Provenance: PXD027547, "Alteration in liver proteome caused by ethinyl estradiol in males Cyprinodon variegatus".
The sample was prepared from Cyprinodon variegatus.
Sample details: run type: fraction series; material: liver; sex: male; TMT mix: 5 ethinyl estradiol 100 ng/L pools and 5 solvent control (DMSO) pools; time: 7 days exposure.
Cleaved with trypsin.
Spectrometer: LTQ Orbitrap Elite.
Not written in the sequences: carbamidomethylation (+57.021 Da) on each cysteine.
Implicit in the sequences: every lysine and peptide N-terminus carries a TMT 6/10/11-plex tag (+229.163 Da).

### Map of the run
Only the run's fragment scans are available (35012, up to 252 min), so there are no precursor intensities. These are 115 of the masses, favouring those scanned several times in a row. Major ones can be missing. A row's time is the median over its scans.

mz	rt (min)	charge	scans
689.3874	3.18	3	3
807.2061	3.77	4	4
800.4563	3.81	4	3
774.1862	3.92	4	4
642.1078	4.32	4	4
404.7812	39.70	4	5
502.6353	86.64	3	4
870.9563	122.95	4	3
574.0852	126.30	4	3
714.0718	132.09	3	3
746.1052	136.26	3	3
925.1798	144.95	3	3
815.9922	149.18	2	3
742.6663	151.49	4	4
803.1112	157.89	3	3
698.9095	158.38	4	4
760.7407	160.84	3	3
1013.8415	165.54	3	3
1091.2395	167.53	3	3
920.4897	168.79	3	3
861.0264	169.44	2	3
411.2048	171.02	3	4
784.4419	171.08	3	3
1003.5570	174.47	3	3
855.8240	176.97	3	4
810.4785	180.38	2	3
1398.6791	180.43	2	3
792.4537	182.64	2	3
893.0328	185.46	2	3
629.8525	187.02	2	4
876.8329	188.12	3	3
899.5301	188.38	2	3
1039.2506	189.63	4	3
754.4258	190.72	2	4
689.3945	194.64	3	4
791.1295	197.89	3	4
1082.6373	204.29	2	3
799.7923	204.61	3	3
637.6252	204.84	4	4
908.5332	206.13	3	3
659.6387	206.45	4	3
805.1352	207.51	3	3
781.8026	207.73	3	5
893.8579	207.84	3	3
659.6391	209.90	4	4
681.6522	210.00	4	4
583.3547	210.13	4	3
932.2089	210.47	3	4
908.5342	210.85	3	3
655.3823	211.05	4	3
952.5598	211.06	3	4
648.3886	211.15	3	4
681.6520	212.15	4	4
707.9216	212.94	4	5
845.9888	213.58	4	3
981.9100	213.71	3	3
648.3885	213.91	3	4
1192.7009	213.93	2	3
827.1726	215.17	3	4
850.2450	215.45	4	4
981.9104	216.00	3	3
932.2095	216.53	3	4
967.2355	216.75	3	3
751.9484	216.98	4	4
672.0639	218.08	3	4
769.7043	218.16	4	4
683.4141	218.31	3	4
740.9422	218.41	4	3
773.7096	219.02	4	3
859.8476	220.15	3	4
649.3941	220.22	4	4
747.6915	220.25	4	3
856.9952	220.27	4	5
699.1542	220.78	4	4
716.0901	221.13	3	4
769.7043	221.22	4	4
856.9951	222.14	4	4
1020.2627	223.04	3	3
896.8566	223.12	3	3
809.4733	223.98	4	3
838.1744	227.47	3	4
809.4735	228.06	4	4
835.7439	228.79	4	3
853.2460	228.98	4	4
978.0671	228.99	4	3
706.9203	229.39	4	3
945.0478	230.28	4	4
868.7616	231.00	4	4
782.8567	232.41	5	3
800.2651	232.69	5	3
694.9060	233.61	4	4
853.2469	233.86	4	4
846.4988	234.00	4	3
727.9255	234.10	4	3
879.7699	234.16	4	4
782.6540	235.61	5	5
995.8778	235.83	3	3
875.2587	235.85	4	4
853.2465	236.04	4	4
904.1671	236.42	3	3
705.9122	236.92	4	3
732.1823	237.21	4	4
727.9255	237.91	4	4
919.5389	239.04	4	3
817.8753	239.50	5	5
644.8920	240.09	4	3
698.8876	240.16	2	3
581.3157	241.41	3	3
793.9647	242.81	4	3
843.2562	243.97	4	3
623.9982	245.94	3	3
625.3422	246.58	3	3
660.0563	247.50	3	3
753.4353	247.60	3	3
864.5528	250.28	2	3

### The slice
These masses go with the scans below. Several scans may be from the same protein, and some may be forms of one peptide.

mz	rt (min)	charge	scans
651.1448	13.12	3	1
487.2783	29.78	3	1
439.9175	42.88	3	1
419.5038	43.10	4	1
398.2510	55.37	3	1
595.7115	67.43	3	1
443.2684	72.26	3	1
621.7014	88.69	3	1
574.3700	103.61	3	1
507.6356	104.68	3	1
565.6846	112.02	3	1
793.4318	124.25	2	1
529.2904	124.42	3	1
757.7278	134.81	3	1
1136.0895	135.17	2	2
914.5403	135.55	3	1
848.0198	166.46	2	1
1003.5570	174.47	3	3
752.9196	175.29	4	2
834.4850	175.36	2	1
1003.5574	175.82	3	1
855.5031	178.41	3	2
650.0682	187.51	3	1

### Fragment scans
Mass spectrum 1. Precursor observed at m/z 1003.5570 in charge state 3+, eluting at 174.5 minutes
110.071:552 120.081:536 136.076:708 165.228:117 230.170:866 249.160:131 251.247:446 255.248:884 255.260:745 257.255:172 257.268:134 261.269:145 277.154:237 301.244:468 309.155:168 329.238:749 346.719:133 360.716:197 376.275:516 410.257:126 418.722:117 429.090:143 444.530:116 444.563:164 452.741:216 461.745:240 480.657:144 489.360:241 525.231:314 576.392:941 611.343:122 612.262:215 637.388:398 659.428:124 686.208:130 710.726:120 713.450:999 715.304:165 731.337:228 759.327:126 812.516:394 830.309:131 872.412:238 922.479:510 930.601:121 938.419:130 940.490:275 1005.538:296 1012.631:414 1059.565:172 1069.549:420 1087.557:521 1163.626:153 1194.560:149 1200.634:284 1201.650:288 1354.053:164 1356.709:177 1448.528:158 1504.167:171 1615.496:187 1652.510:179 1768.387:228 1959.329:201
Match: VPPNTDSFLYLGSNYVSIVHSLK
Certainty: 0.99
Alternatives: none found
From: Serotransferrin (A0A3Q2DRA0)
Peak identities: y1 = 376.275 | y2 = 489.360 | y3 = 576.392 | y4 = 713.450 | y5 = 812.516 | y7 = 1012.631 | b1 = 329.238 | b4 = 637.388 | b7 = 940.490 | b8 = 1087.557 | b9 = 1200.634 | b7-H2O = 922.479 | b8-H2O = 1069.549 | a1 = 301.244 | a8 = 1059.565 | int(LY-CO) = 249.160 | int(LY) = 277.154 | int(PPN) = 309.155 | int(PPNTD) = 525.231 | int(PPNTDS) = 612.262 | imm(H) = 110.071 | imm(F) = 120.081 | imm(Y) = 136.076 | whole tag = 230.170

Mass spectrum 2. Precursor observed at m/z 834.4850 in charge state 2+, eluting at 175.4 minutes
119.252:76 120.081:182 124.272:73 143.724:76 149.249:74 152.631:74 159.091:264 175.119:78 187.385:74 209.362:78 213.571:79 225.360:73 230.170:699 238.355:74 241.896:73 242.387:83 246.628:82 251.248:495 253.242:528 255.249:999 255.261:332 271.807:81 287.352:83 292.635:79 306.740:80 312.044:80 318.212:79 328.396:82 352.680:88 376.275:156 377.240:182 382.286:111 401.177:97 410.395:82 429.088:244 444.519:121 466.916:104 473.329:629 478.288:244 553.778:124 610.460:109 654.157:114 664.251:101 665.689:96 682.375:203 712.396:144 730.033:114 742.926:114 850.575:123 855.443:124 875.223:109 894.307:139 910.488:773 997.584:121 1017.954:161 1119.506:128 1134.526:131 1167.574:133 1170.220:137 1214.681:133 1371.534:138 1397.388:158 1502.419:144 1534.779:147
Match: FTFGLDWVPK
Certainty: 0.95
Alternatives: none found
From: Ubiquitin carboxyl-terminal hydrolase (A0A3Q2EJ61)
Peak identities: y1 = 376.275 | y2 = 473.329 | b1 = 377.240 | b2 = 478.288 | b4 = 682.375 | b6 = 910.488 | imm(F) = 120.081 | imm(W) = 159.091 | whole tag = 230.170

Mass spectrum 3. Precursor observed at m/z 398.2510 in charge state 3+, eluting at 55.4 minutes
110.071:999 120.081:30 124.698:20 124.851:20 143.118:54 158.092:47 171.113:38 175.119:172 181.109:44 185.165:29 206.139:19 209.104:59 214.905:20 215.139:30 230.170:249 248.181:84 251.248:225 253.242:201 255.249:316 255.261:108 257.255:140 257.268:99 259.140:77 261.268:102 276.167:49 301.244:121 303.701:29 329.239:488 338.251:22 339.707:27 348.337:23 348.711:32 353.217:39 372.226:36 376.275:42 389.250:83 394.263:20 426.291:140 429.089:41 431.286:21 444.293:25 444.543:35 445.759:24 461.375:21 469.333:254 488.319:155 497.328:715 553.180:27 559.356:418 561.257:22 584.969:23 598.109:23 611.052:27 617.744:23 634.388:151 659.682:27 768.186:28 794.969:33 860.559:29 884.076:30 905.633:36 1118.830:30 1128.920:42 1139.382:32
Match: VPAHAVITR
Certainty: 0.99
Alternatives: none found
From: Serotransferrin (A0A3Q2DRA0)
Peak identities: y1 = 175.119 | y2 = 276.167 | y3 = 389.250 | y4 = 488.319 | y5 = 559.356 | y6 2+ = 348.711 | b1 = 329.239 | b2 = 426.291 | b3 = 497.328 | b4 = 634.388 | b5 2+ = 353.217 | y1-NH3 = 158.092 | y2-NH3 = 259.140 | y3-NH3 = 372.226 | y6-H2O 2+ = 339.707 | a1 = 301.244 | a3 = 469.333 | int(AV-CO) = 143.118 | int(AV) = 171.113 | int(AH-CO) = 181.109 | int(AH) = 209.104 | int(IT) = 215.139 | imm(H) = 110.071 | whole tag = 230.170

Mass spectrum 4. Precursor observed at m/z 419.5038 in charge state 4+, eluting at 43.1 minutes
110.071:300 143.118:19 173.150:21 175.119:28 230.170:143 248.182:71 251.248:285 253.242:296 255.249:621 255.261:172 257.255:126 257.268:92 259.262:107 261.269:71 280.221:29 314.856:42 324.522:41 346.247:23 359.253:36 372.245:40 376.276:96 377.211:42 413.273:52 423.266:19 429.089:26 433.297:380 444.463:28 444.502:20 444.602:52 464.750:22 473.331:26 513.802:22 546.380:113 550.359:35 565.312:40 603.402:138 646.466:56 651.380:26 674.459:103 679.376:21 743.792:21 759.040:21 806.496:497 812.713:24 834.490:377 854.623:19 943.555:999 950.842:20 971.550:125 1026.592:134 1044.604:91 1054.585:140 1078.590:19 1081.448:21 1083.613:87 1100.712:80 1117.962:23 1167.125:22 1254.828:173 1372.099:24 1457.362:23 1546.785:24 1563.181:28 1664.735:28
Match: KSCHTGLGK
Certainty: 0.99
Alternatives: none found
From: Serotransferrin (A0A3Q2DRA0)
Peak identities: y1 = 376.276 | y2 = 433.297 | y3 = 546.380 | y4 = 603.402 | b2 = 674.459 | b3 = 834.490 | b4 = 971.550 | b4 3+ = 324.522 | b6 2+ = 565.312 | b6 3+ = 377.211 | b5-H2O = 1054.585 | a2 = 646.466 | a3 = 806.496 | a4 = 943.555 | imm(H) = 110.071 | whole tag = 230.170

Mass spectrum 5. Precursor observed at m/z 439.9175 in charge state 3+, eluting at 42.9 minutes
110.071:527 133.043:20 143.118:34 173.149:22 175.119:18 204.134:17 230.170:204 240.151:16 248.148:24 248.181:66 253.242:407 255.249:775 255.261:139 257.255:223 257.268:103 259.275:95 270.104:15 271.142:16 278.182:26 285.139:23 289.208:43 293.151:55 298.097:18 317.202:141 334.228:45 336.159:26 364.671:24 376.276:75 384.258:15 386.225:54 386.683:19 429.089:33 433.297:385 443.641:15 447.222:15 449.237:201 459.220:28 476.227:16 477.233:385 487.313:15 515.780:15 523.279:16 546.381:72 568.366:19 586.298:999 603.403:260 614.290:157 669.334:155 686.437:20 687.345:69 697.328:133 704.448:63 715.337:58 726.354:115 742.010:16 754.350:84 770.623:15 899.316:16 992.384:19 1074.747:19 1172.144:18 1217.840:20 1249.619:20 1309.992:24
Against scan 4, this peptide measures about 357.26 Da lighter. The peaks in common include scan 4's y1, y2, y3 and y4. Moved by the same mass, divided by the ion's charge: scan 4's b2 to 317.202 (b1 here), b3 to 477.233 (b2 here), b4 to 614.290 (b3 here), b6 2+ to 386.683 (b5 2+ here).
Match: SCHTGLGK
Certainty: 0.99
Alternatives: none found
From: Serotransferrin (A0A3Q2DRA0)
Peak identities: y1 = 376.276 | y2 = 433.297 | y3 = 546.381 | y4 = 603.403 | y5 = 704.448 | b1 = 317.202 | b2 = 477.233 | b3 = 614.290 | b4 = 715.337 | b5 2+ = 386.683 | y5-H2O = 686.437 | b2-H2O = 459.220 | b4-H2O = 697.328 | b5-H2O = 754.350 | a1 = 289.208 | a2 = 449.237 | a3 = 586.298 | a4 = 687.345 | int(CH-CO) = 270.104 | int(CH) = 298.097 | imm(H) = 110.071 | imm(C(cam)) = 133.043 | whole tag = 230.170

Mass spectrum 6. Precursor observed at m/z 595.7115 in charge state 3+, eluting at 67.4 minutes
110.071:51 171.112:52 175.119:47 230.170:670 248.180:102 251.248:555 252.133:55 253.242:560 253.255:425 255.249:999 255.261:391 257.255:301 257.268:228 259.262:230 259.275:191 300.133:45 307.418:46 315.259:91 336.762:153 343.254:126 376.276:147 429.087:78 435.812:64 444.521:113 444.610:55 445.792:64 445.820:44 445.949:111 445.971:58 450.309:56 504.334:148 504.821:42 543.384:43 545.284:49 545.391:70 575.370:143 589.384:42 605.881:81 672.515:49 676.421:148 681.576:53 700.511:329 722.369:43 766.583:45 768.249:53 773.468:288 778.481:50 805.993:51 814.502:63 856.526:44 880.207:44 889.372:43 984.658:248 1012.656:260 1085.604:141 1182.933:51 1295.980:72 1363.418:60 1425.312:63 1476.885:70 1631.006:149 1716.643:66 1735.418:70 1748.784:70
Match: LKPTNPTAQK
Certainty: 0.99
Alternatives: none found
From: Nuclear pore complex protein Nup98-Nup96 (A0A3Q2EB38)
Peak identities: y1 = 376.276 | y2 = 504.334 | y3 = 575.370 | y4 = 676.421 | y5 = 773.468 | b1 = 343.254 | b2 = 700.511 | b5 = 1012.656 | b7 2+ = 605.881 | a1 = 315.259 | a2 = 672.515 | a5 = 984.658 | whole tag = 230.170

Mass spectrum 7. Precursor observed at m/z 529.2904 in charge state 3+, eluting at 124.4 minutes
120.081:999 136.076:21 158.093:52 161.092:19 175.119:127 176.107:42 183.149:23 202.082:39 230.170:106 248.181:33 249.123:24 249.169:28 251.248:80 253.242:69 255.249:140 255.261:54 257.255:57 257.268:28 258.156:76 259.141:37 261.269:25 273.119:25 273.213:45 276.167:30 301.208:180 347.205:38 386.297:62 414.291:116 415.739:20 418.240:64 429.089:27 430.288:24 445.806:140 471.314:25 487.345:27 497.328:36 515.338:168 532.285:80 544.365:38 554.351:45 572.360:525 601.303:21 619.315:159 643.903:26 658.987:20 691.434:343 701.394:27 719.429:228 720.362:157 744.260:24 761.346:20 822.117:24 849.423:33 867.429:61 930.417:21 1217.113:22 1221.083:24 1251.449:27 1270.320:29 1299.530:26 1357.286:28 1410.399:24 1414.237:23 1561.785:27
Match: ALTGFFTSNAATR
Certainty: 0.99
Alternatives: none found
From: 26S proteasome non-ATPase regulatory subunit 3 (A0A3Q2G0T1)
Peak identities: y1 = 175.119 | y2 = 276.167 | y3 = 347.205 | y4 = 418.240 | y5 = 532.285 | y6 = 619.315 | y7 = 720.362 | y8 = 867.429 | b1 = 301.208 | b2 = 414.291 | b3 = 515.338 | b4 = 572.360 | b5 = 719.429 | y1-NH3 = 158.093 | y2-H2O = 258.156 | y2-NH3 = 259.141 | y6-H2O = 601.303 | y8-H2O = 849.423 | b3-H2O = 497.328 | b4-H2O = 554.351 | a1 = 273.213 | a2 = 386.297 | a3 = 487.345 | a4 = 544.365 | a5 = 691.434 | int(SN) = 202.082 | int(FT) = 249.123 | int(SNA) = 273.119 | imm(F) = 120.081 | whole tag = 230.170

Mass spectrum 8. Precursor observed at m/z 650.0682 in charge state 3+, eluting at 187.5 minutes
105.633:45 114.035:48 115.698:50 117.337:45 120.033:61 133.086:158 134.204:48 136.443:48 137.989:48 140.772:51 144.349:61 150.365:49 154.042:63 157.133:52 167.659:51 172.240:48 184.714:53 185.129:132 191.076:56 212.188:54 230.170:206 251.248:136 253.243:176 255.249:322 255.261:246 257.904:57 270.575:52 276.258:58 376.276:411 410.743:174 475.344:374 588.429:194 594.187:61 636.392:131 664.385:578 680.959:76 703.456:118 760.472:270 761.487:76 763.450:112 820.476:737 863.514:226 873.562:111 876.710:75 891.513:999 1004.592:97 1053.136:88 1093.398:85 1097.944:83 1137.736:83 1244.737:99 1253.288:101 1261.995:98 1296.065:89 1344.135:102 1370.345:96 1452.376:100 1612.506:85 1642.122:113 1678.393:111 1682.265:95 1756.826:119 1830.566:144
Match: LSSFVGAIAIGDLVK
Certainty: 0.99
Alternatives: none found
From: T-complex protein 1 subunit beta (A0A3Q2G3T1)
Peak identities: y1 = 376.276 | y2 = 475.344 | y3 = 588.429 | y4 = 703.456 | y5 = 760.472 | y6 = 873.562 | b4 = 664.385 | b5 = 763.450 | b6 = 820.476 | b7 = 891.513 | b8 = 1004.592 | a4 = 636.392 | a7 = 863.514 | int(AI-CO) = 157.133 | int(AI) = 185.129 | whole tag = 230.170

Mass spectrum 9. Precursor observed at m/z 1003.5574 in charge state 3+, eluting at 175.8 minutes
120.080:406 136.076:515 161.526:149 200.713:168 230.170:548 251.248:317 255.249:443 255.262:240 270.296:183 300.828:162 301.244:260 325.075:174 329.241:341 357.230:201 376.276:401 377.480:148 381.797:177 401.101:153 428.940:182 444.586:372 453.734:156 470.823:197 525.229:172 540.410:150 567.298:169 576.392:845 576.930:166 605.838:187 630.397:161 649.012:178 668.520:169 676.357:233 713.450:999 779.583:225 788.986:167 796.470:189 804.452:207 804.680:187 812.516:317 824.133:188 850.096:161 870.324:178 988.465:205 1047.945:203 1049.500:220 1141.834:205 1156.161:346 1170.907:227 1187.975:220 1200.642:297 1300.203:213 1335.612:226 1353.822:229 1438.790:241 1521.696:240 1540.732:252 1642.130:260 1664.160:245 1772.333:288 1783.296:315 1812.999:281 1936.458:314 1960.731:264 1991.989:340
Same precursor as scan 1. The peaks in common include that scan's b1, b9, y1, y3, y4 and y5.
Match: VPPNTDSFLYLGSNYVSIVHSLK
Certainty: 0.90
Alternatives: none found
From: Serotransferrin (A0A3Q2DRA0)
Peak identities: y1 = 376.276 | y3 = 576.392 | y4 = 713.450 | y4 2+ = 357.230 | y5 = 812.516 | b1 = 329.241 | b9 = 1200.642 | a1 = 301.244 | int(PPNTD) = 525.229 | imm(F) = 120.080 | imm(Y) = 136.076 | whole tag = 230.170

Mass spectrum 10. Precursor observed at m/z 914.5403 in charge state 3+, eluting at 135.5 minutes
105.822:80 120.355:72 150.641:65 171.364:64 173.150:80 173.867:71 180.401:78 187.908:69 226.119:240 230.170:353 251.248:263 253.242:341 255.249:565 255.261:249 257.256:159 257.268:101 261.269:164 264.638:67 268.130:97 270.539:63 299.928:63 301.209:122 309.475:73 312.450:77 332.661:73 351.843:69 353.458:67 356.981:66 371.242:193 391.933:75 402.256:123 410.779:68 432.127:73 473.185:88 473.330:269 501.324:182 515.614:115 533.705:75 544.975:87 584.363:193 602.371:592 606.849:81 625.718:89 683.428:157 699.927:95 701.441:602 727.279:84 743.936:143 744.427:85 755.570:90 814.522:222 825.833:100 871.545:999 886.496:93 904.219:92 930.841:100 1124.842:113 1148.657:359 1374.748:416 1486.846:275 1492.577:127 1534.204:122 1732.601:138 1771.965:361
Match: ATVTVLGVPSTPQISGFEKPVR
Certainty: 0.99
Alternatives: none found
From: Cell adhesion molecule 3 (A0A3Q2CTU0)
Peak identities: y3 = 371.242 | y8 = 1148.657 | y11 = 1486.846 | y11 2+ = 743.936 | y14 = 1771.965 | y14 2+ = 886.496 | b1 = 301.209 | b2 = 402.256 | b3 = 501.324 | b4 = 602.371 | b5 = 701.441 | b6 = 814.522 | b7 = 871.545 | b4-H2O = 584.363 | b5-H2O = 683.428 | a3 = 473.330 | int(PQ) = 226.119 | whole tag = 230.170

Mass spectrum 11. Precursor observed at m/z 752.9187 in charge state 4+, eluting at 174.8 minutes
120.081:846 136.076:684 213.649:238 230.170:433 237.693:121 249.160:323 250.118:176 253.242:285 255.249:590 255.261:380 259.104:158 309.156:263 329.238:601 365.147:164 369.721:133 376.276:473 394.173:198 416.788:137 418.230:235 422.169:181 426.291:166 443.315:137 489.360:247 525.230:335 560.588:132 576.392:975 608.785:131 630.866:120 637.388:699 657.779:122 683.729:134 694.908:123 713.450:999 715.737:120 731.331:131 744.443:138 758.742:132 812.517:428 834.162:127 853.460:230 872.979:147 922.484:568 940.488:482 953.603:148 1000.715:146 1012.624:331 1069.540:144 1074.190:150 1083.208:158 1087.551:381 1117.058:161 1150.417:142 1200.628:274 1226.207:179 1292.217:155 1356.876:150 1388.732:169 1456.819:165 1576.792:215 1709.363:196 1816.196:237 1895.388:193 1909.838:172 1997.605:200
Same neutral mass as scan 1, at another charge and at about the same time. Recurring here: that scan's b8, b9, y1, y2, y3, y4, y5 and y7.
Match: VPPNTDSFLYLGSNYVSIVHSLK
Certainty: 0.99
Alternatives: none found
From: Serotransferrin (A0A3Q2DRA0)
Peak identities: y1 = 376.276 | y2 = 489.360 | y3 = 576.392 | y4 = 713.450 | y5 = 812.517 | y7 = 1012.624 | y10 2+ = 694.908 | b1 = 329.238 | b2 = 426.291 | b4 = 637.388 | b6 = 853.460 | b7 = 940.488 | b8 = 1087.551 | b9 = 1200.628 | b7-H2O = 922.484 | b8-H2O = 1069.540 | int(GSN) = 259.104 | int(PPN) = 309.156 | int(SNY) = 365.147 | int(GSNY) = 422.169 | int(PPNTD) = 525.230 | imm(F) = 120.081 | imm(Y) = 136.076 | whole tag = 230.170

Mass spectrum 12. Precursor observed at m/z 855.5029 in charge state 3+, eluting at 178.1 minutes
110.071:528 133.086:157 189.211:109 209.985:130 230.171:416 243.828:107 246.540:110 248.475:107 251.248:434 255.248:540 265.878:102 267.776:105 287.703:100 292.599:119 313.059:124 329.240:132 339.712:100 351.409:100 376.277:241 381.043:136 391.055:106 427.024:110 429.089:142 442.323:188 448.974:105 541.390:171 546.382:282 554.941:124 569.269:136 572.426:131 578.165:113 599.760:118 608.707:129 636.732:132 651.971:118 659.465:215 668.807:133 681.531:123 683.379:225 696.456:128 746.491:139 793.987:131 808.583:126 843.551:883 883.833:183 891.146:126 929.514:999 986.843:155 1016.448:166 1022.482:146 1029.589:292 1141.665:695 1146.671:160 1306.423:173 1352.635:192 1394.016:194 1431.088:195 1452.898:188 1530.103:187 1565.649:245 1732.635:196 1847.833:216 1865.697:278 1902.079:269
Match: VLVSADDVLHSWAVPSLGIK
Certainty: 0.99
Alternatives: none found
From: Cytochrome c oxidase subunit 2 (COX2, A0A0N9LUI6)
Peak identities: y1 = 376.277 | y3 = 546.382 | y4 = 659.465 | y5 = 746.491 | y6 = 843.551 | b1 = 329.240 | b2 = 442.323 | b3 = 541.390 | b7 = 929.514 | b9 = 1141.665 | b11 2+ = 683.379 | imm(H) = 110.071 | whole tag = 230.171

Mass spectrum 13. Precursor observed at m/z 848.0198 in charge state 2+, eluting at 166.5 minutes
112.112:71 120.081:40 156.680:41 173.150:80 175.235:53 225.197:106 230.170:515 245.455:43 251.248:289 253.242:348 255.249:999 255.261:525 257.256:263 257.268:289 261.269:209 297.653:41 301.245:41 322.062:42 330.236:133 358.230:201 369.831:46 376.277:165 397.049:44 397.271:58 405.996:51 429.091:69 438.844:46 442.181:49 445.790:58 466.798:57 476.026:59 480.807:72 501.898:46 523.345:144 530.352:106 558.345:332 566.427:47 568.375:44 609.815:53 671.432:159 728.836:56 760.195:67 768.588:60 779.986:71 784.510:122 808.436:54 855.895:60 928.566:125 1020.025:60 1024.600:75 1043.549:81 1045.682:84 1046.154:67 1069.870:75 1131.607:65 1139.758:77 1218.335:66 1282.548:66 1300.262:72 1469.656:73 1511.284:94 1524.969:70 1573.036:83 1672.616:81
Match: QSLLLSGMLFK
Certainty: 0.95
Alternatives: none found
From: 5-formyltetrahydrofolate cyclo-ligase (A0A3Q2DNC6)
Peak identities: y1 = 376.277 | y2 = 523.345 | y7 = 1024.600 | b1 = 358.230 | b3 = 558.345 | b4 = 671.432 | b5 = 784.510 | b7 = 928.566 | a1 = 330.236 | a3 = 530.352 | imm(F) = 120.081 | whole tag = 230.170

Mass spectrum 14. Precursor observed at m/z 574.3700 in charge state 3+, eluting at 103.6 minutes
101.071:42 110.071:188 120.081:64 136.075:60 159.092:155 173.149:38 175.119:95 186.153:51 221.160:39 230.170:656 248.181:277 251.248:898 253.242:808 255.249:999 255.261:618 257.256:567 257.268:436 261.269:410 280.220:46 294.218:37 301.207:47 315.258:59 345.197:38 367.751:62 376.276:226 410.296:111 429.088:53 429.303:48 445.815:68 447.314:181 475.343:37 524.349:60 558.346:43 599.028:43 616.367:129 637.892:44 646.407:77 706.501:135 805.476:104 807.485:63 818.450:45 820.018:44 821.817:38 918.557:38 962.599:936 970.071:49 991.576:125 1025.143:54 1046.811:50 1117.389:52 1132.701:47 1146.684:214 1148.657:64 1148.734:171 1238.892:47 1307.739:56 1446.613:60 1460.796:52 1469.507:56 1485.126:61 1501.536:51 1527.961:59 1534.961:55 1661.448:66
Match: KFIDIAQAK
Certainty: 0.80
Alternatives: none found
From: DnaJ homolog subfamily C member 3 (A0A3Q2DER9), if the peptide is right
Peak identities: y1 = 376.276 | y2 = 447.314 | y4 = 646.407 | b1 2+ = 294.218 | b2 2+ = 367.751 | b4 = 962.599 | b7 2+ = 637.892 | y2-H2O = 429.303 | y3-NH3 = 558.346 | a2 = 706.501 | imm(Q) = 101.071 | imm(F) = 120.081 | whole tag = 230.170

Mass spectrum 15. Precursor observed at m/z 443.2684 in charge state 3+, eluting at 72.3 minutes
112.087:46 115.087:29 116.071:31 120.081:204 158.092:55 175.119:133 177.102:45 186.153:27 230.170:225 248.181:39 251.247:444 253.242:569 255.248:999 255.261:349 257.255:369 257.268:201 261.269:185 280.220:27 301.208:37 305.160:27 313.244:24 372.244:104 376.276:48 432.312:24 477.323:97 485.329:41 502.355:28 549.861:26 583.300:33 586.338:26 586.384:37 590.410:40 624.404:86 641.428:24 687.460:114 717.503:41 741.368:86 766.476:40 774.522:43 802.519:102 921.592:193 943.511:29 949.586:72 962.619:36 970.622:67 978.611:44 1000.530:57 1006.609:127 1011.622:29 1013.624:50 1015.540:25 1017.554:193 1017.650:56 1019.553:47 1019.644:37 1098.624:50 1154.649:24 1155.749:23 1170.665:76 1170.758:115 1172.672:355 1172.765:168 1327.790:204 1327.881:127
Match: KGTGFGFR
Certainty: 0.90
Alternatives: none found
From: Serotransferrin (A0A3Q2DRA0)
Peak identities: y1 = 175.119 | y5 = 583.300 | y7 = 741.368 | b4 = 802.519 | b5 = 949.586 | b6 = 1006.609 | y1-NH3 = 158.092 | y2-NH3 = 305.160 | a3 = 717.503 | a4 = 774.522 | a5 = 921.592 | a6 = 978.611 | precursor = 1327.790 | imm(R-NH3) = 112.087 | imm(F) = 120.081 | whole tag = 230.170

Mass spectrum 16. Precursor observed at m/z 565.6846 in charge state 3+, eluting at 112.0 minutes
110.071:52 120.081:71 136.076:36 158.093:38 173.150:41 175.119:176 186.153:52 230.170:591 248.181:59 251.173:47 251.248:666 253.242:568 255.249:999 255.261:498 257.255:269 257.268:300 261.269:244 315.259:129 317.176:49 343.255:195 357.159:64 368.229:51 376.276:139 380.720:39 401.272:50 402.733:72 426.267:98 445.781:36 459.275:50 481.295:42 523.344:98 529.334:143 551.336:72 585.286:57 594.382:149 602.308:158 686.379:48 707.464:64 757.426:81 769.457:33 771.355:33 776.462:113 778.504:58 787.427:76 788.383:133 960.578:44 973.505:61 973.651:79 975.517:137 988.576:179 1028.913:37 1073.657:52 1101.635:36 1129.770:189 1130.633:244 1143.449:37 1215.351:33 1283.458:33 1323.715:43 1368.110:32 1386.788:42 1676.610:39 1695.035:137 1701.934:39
Match: GRPYTIALAFK
Certainty: 0.90
Alternatives: none found
From: 5-formyltetrahydrofolate cyclo-ligase (A0A3Q2DNC6)
Peak identities: y1 = 376.276 | y2 = 523.344 | y3 = 594.382 | y4 = 707.464 | y5 = 778.504 | b5 2+ = 402.733 | b6 2+ = 459.275 | b7 = 988.576 | b8 2+ = 551.336 | b2-NH3 = 426.267 | b4-NH3 = 686.379 | b5-NH3 = 787.427 | a7 = 960.578 | precursor = 1695.035 | imm(F) = 120.081 | imm(Y) = 136.076 | whole tag = 230.170

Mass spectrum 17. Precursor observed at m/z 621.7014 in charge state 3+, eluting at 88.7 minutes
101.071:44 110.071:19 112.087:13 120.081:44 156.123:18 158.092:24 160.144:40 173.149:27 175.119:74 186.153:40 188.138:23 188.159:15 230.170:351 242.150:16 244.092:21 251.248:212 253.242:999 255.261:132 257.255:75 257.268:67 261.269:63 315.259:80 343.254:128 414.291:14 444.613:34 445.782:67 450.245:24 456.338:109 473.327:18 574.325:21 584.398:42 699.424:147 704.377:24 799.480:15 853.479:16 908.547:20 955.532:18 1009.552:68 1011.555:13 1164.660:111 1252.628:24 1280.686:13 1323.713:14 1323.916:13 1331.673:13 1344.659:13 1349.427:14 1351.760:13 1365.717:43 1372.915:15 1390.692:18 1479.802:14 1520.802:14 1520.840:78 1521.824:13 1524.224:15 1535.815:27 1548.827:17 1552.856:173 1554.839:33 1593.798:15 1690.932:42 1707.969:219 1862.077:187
Match: ILQDQQTKFGAR
Certainty: 0.99
Alternatives: none found
From: Serotransferrin (A0A3Q2DRA0)
Peak identities: y1 = 175.119 | y4 = 450.245 | y6 = 908.547 | y8 = 1164.660 | y10 2+ = 704.377 | y11 = 1520.840 | b1 = 343.254 | b2 = 456.338 | b3 = 584.398 | b4 = 699.424 | b6 = 955.532 | y1-NH3 = 158.092 | y8-NH3 2+ = 574.325 | a1 = 315.259 | imm(Q) = 101.071 | imm(R-NH3) = 112.087 | imm(F) = 120.081 | whole tag = 230.170

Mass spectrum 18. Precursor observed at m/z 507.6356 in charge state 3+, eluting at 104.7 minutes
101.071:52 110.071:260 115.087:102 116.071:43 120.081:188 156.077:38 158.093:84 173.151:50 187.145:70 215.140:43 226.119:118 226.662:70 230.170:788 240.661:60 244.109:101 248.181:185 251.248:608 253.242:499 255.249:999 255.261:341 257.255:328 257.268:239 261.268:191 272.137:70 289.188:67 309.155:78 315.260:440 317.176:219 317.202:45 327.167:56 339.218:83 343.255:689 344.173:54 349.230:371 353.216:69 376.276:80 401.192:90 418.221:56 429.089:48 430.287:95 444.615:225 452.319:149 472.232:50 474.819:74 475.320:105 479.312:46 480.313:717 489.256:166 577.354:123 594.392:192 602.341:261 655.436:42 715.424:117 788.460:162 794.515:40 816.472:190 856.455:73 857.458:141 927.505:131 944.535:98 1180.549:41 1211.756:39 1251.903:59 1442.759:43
Match: IHPQTIIAGWR
Certainty: 0.99
Alternatives: none found
From: T-complex protein 1 subunit beta (A0A3Q2G3T1)
Peak identities: y3 = 418.221 | y4 = 489.256 | y5 = 602.341 | y6 = 715.424 | y7 = 816.472 | y8 = 944.535 | b1 = 343.255 | b2 = 480.313 | b2 2+ = 240.661 | b3 2+ = 289.188 | b4 2+ = 353.216 | y1-NH3 = 158.093 | y2-NH3 = 344.173 | y3-NH3 = 401.192 | y4-NH3 = 472.232 | y8-NH3 = 927.505 | b5-H2O = 788.460 | a1 = 315.260 | a2 = 452.319 | int(PQT-H2O) = 309.155 | int(PQT) = 327.167 | imm(Q) = 101.071 | imm(H) = 110.071 | whole tag = 230.170

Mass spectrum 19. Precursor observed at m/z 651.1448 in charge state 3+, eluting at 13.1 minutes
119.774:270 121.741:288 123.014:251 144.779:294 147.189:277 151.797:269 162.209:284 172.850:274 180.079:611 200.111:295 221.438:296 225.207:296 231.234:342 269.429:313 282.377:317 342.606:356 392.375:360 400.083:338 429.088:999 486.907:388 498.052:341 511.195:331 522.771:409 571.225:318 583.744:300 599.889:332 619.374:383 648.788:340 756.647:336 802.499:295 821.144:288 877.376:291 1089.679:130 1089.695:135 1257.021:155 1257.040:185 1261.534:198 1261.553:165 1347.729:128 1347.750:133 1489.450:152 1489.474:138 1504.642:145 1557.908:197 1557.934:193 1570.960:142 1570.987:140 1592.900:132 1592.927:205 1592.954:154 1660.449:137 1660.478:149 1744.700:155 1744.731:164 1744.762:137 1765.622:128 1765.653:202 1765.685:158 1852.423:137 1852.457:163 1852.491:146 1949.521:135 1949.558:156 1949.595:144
Match: no reliable match

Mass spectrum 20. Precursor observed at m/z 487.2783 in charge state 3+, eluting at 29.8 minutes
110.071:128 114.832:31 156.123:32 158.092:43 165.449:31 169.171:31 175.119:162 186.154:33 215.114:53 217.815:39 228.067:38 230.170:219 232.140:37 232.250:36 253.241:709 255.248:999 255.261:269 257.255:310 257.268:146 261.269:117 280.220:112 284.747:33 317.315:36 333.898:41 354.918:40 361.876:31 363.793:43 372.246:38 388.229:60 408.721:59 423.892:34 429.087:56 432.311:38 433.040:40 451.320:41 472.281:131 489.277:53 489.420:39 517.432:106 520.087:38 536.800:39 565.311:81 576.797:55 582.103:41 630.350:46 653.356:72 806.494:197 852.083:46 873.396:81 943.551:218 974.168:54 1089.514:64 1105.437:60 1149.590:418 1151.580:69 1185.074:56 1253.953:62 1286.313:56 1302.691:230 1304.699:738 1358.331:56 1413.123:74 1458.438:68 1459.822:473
Match: KSCHTGVGR
Certainty: 0.90
Alternatives: none found
From: Serotransferrin (A0A3Q2DRA0)
Peak identities: y1 = 175.119 | y2 = 232.140 | y4 = 388.229 | y5 = 489.277 | y8 = 873.396 | b5 2+ = 536.800 | b6 2+ = 565.311 | y1-NH3 = 158.092 | y2-NH3 = 215.114 | a3 = 806.494 | precursor = 1459.822 | imm(H) = 110.071 | whole tag = 230.170

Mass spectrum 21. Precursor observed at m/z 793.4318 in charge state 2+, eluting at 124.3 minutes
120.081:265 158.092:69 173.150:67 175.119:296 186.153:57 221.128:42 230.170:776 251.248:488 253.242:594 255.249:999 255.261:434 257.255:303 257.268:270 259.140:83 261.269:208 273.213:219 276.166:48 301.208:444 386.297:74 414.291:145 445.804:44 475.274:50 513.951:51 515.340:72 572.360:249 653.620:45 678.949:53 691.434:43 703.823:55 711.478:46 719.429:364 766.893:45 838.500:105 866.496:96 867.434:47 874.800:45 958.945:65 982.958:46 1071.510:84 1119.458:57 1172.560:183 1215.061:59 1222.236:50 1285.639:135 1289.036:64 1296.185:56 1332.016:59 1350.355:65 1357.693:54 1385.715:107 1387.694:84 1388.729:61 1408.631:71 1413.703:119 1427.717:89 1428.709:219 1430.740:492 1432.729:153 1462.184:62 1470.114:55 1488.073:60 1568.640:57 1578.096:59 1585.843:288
Same neutral mass as scan 7, at another charge and at about the same time. Shared peaks include that scan's b1, b2, b3, b4, b5, y1, y2 and y8.
Match: ALTGFFTSNAATR
Certainty: 0.99
Alternatives: none found
From: 26S proteasome non-ATPase regulatory subunit 3 (A0A3Q2G0T1)
Peak identities: y1 = 175.119 | y2 = 276.166 | y8 = 867.434 | y10 = 1071.510 | y11 = 1172.560 | y12 = 1285.639 | b1 = 301.208 | b2 = 414.291 | b3 = 515.340 | b4 = 572.360 | b5 = 719.429 | b6 = 866.496 | y1-NH3 = 158.092 | y2-NH3 = 259.140 | a1 = 273.213 | a2 = 386.297 | a5 = 691.434 | a6 = 838.500 | precursor = 1585.843 | imm(F) = 120.081 | whole tag = 230.170

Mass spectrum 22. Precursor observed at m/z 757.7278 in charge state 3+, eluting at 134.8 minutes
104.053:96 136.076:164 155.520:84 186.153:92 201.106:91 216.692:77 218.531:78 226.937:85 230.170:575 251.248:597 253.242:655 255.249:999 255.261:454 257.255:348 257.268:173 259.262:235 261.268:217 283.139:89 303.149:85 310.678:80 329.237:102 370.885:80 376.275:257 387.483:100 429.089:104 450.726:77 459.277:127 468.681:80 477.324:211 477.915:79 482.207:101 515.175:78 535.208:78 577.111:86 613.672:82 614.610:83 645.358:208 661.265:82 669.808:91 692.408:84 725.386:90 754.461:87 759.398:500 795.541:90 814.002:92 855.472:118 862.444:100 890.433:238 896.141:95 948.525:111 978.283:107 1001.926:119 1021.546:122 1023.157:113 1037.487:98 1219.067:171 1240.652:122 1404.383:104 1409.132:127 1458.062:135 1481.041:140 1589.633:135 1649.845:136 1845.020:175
Match: TAGWNMPMGQIYSQTK
Certainty: 0.99
Alternatives: none found
From: Serotransferrin (A0A3Q2DRA0)
Peak identities: y1 = 376.275 | y2 = 477.324 | y4 = 692.408 | y5 = 855.472 | b3 = 459.277 | b4 = 645.358 | b5 = 759.398 | b6 = 890.433 | a6 = 862.444 | imm(M) = 104.053 | imm(Y) = 136.076 | whole tag = 230.170

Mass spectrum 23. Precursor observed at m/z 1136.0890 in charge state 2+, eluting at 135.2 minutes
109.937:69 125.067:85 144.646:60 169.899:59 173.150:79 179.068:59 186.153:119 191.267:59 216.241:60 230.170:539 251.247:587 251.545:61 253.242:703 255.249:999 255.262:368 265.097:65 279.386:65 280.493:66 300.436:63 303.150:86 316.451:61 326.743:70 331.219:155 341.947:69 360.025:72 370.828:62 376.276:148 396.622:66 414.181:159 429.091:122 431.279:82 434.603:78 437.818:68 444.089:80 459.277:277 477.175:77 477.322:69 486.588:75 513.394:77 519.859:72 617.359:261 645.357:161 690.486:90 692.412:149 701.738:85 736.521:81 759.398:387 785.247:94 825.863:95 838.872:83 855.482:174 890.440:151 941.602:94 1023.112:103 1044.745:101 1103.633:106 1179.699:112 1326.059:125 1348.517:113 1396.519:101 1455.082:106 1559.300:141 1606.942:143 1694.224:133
Same neutral mass as scan 22, in a different charge state and at about the same time. Recurring here: that scan's b3, b4, b5, b6, y1, y2, y4 and y5.
Match: TAGWNMPMGQIYSQTK
Certainty: 0.99
Alternatives: none found
From: Serotransferrin (A0A3Q2DRA0)
Peak identities: y1 = 376.276 | y2 = 477.322 | y4 = 692.412 | y5 = 855.482 | b1 = 331.219 | b3 = 459.277 | b4 = 645.357 | b5 = 759.398 | b6 = 890.440 | a3 = 431.279 | a4 = 617.359 | whole tag = 230.170

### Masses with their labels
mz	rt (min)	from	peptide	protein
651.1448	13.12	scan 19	unassigned	-
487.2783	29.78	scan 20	KSCHTGVGR	Serotransferrin (A0A3Q2DRA0)
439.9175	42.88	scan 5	SCHTGLGK	Serotransferrin (A0A3Q2DRA0)
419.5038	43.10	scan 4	KSCHTGLGK	Serotransferrin (A0A3Q2DRA0)
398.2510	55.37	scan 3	VPAHAVITR	Serotransferrin (A0A3Q2DRA0)
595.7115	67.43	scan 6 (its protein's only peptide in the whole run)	LKPTNPTAQK	Nuclear pore complex protein Nup98-Nup96 (A0A3Q2EB38) (rests on one peptide)
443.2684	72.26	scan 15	KGTGFGFR	Serotransferrin (A0A3Q2DRA0)
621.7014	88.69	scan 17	ILQDQQTKFGAR	Serotransferrin (A0A3Q2DRA0)
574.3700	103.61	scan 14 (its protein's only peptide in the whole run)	KFIDIAQAK (uncertain)	DnaJ homolog subfamily C member 3 (A0A3Q2DER9), if the peptide is right (rests on one peptide)
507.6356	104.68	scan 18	IHPQTIIAGWR	T-complex protein 1 subunit beta (A0A3Q2G3T1)
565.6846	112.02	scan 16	GRPYTIALAFK	5-formyltetrahydrofolate cyclo-ligase (A0A3Q2DNC6)
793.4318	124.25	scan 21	ALTGFFTSNAATR	26S proteasome non-ATPase regulatory subunit 3 (A0A3Q2G0T1)
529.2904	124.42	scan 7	ALTGFFTSNAATR	26S proteasome non-ATPase regulatory subunit 3 (A0A3Q2G0T1)
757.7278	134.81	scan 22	TAGWNMPMGQIYSQTK	Serotransferrin (A0A3Q2DRA0)
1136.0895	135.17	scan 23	TAGWNMPMGQIYSQTK	Serotransferrin (A0A3Q2DRA0)
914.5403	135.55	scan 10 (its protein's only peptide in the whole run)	ATVTVLGVPSTPQISGFEKPVR	Cell adhesion molecule 3 (A0A3Q2CTU0) (rests on one peptide)
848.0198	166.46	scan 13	QSLLLSGMLFK	5-formyltetrahydrofolate cyclo-ligase (A0A3Q2DNC6)
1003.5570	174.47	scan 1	VPPNTDSFLYLGSNYVSIVHSLK	Serotransferrin (A0A3Q2DRA0)
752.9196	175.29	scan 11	VPPNTDSFLYLGSNYVSIVHSLK	Serotransferrin (A0A3Q2DRA0)
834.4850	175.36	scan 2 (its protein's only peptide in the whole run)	FTFGLDWVPK	Ubiquitin carboxyl-terminal hydrolase (A0A3Q2EJ61) (rests on one peptide)
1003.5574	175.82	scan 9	VPPNTDSFLYLGSNYVSIVHSLK	Serotransferrin (A0A3Q2DRA0)
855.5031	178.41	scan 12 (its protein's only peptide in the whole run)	VLVSADDVLHSWAVPSLGIK	COX2 (rests on one peptide)
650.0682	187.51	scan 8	LSSFVGAIAIGDLVK	T-complex protein 1 subunit beta (A0A3Q2G3T1)

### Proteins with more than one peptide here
- Scans 1, 3, 4, 5, 9, 11, 15, 17, 20, 22 and 23: 8 peptides of Serotransferrin (A0A3Q2DRA0). These scans cover residues 111-118, 124-132, 253-261, 306-328, 450-474 and 607-618 of its 689 residues.
- Scans 8 and 18: 2 peptides of T-complex protein 1 subunit beta (A0A3Q2G3T1). These scans cover residues 26-40 and 119-129 of its 533 residues.
- Scans 13 and 16: 2 peptides of 5-formyltetrahydrofolate cyclo-ligase (A0A3Q2DNC6). These scans cover residues 52-62 and 187-197 of its 221 residues.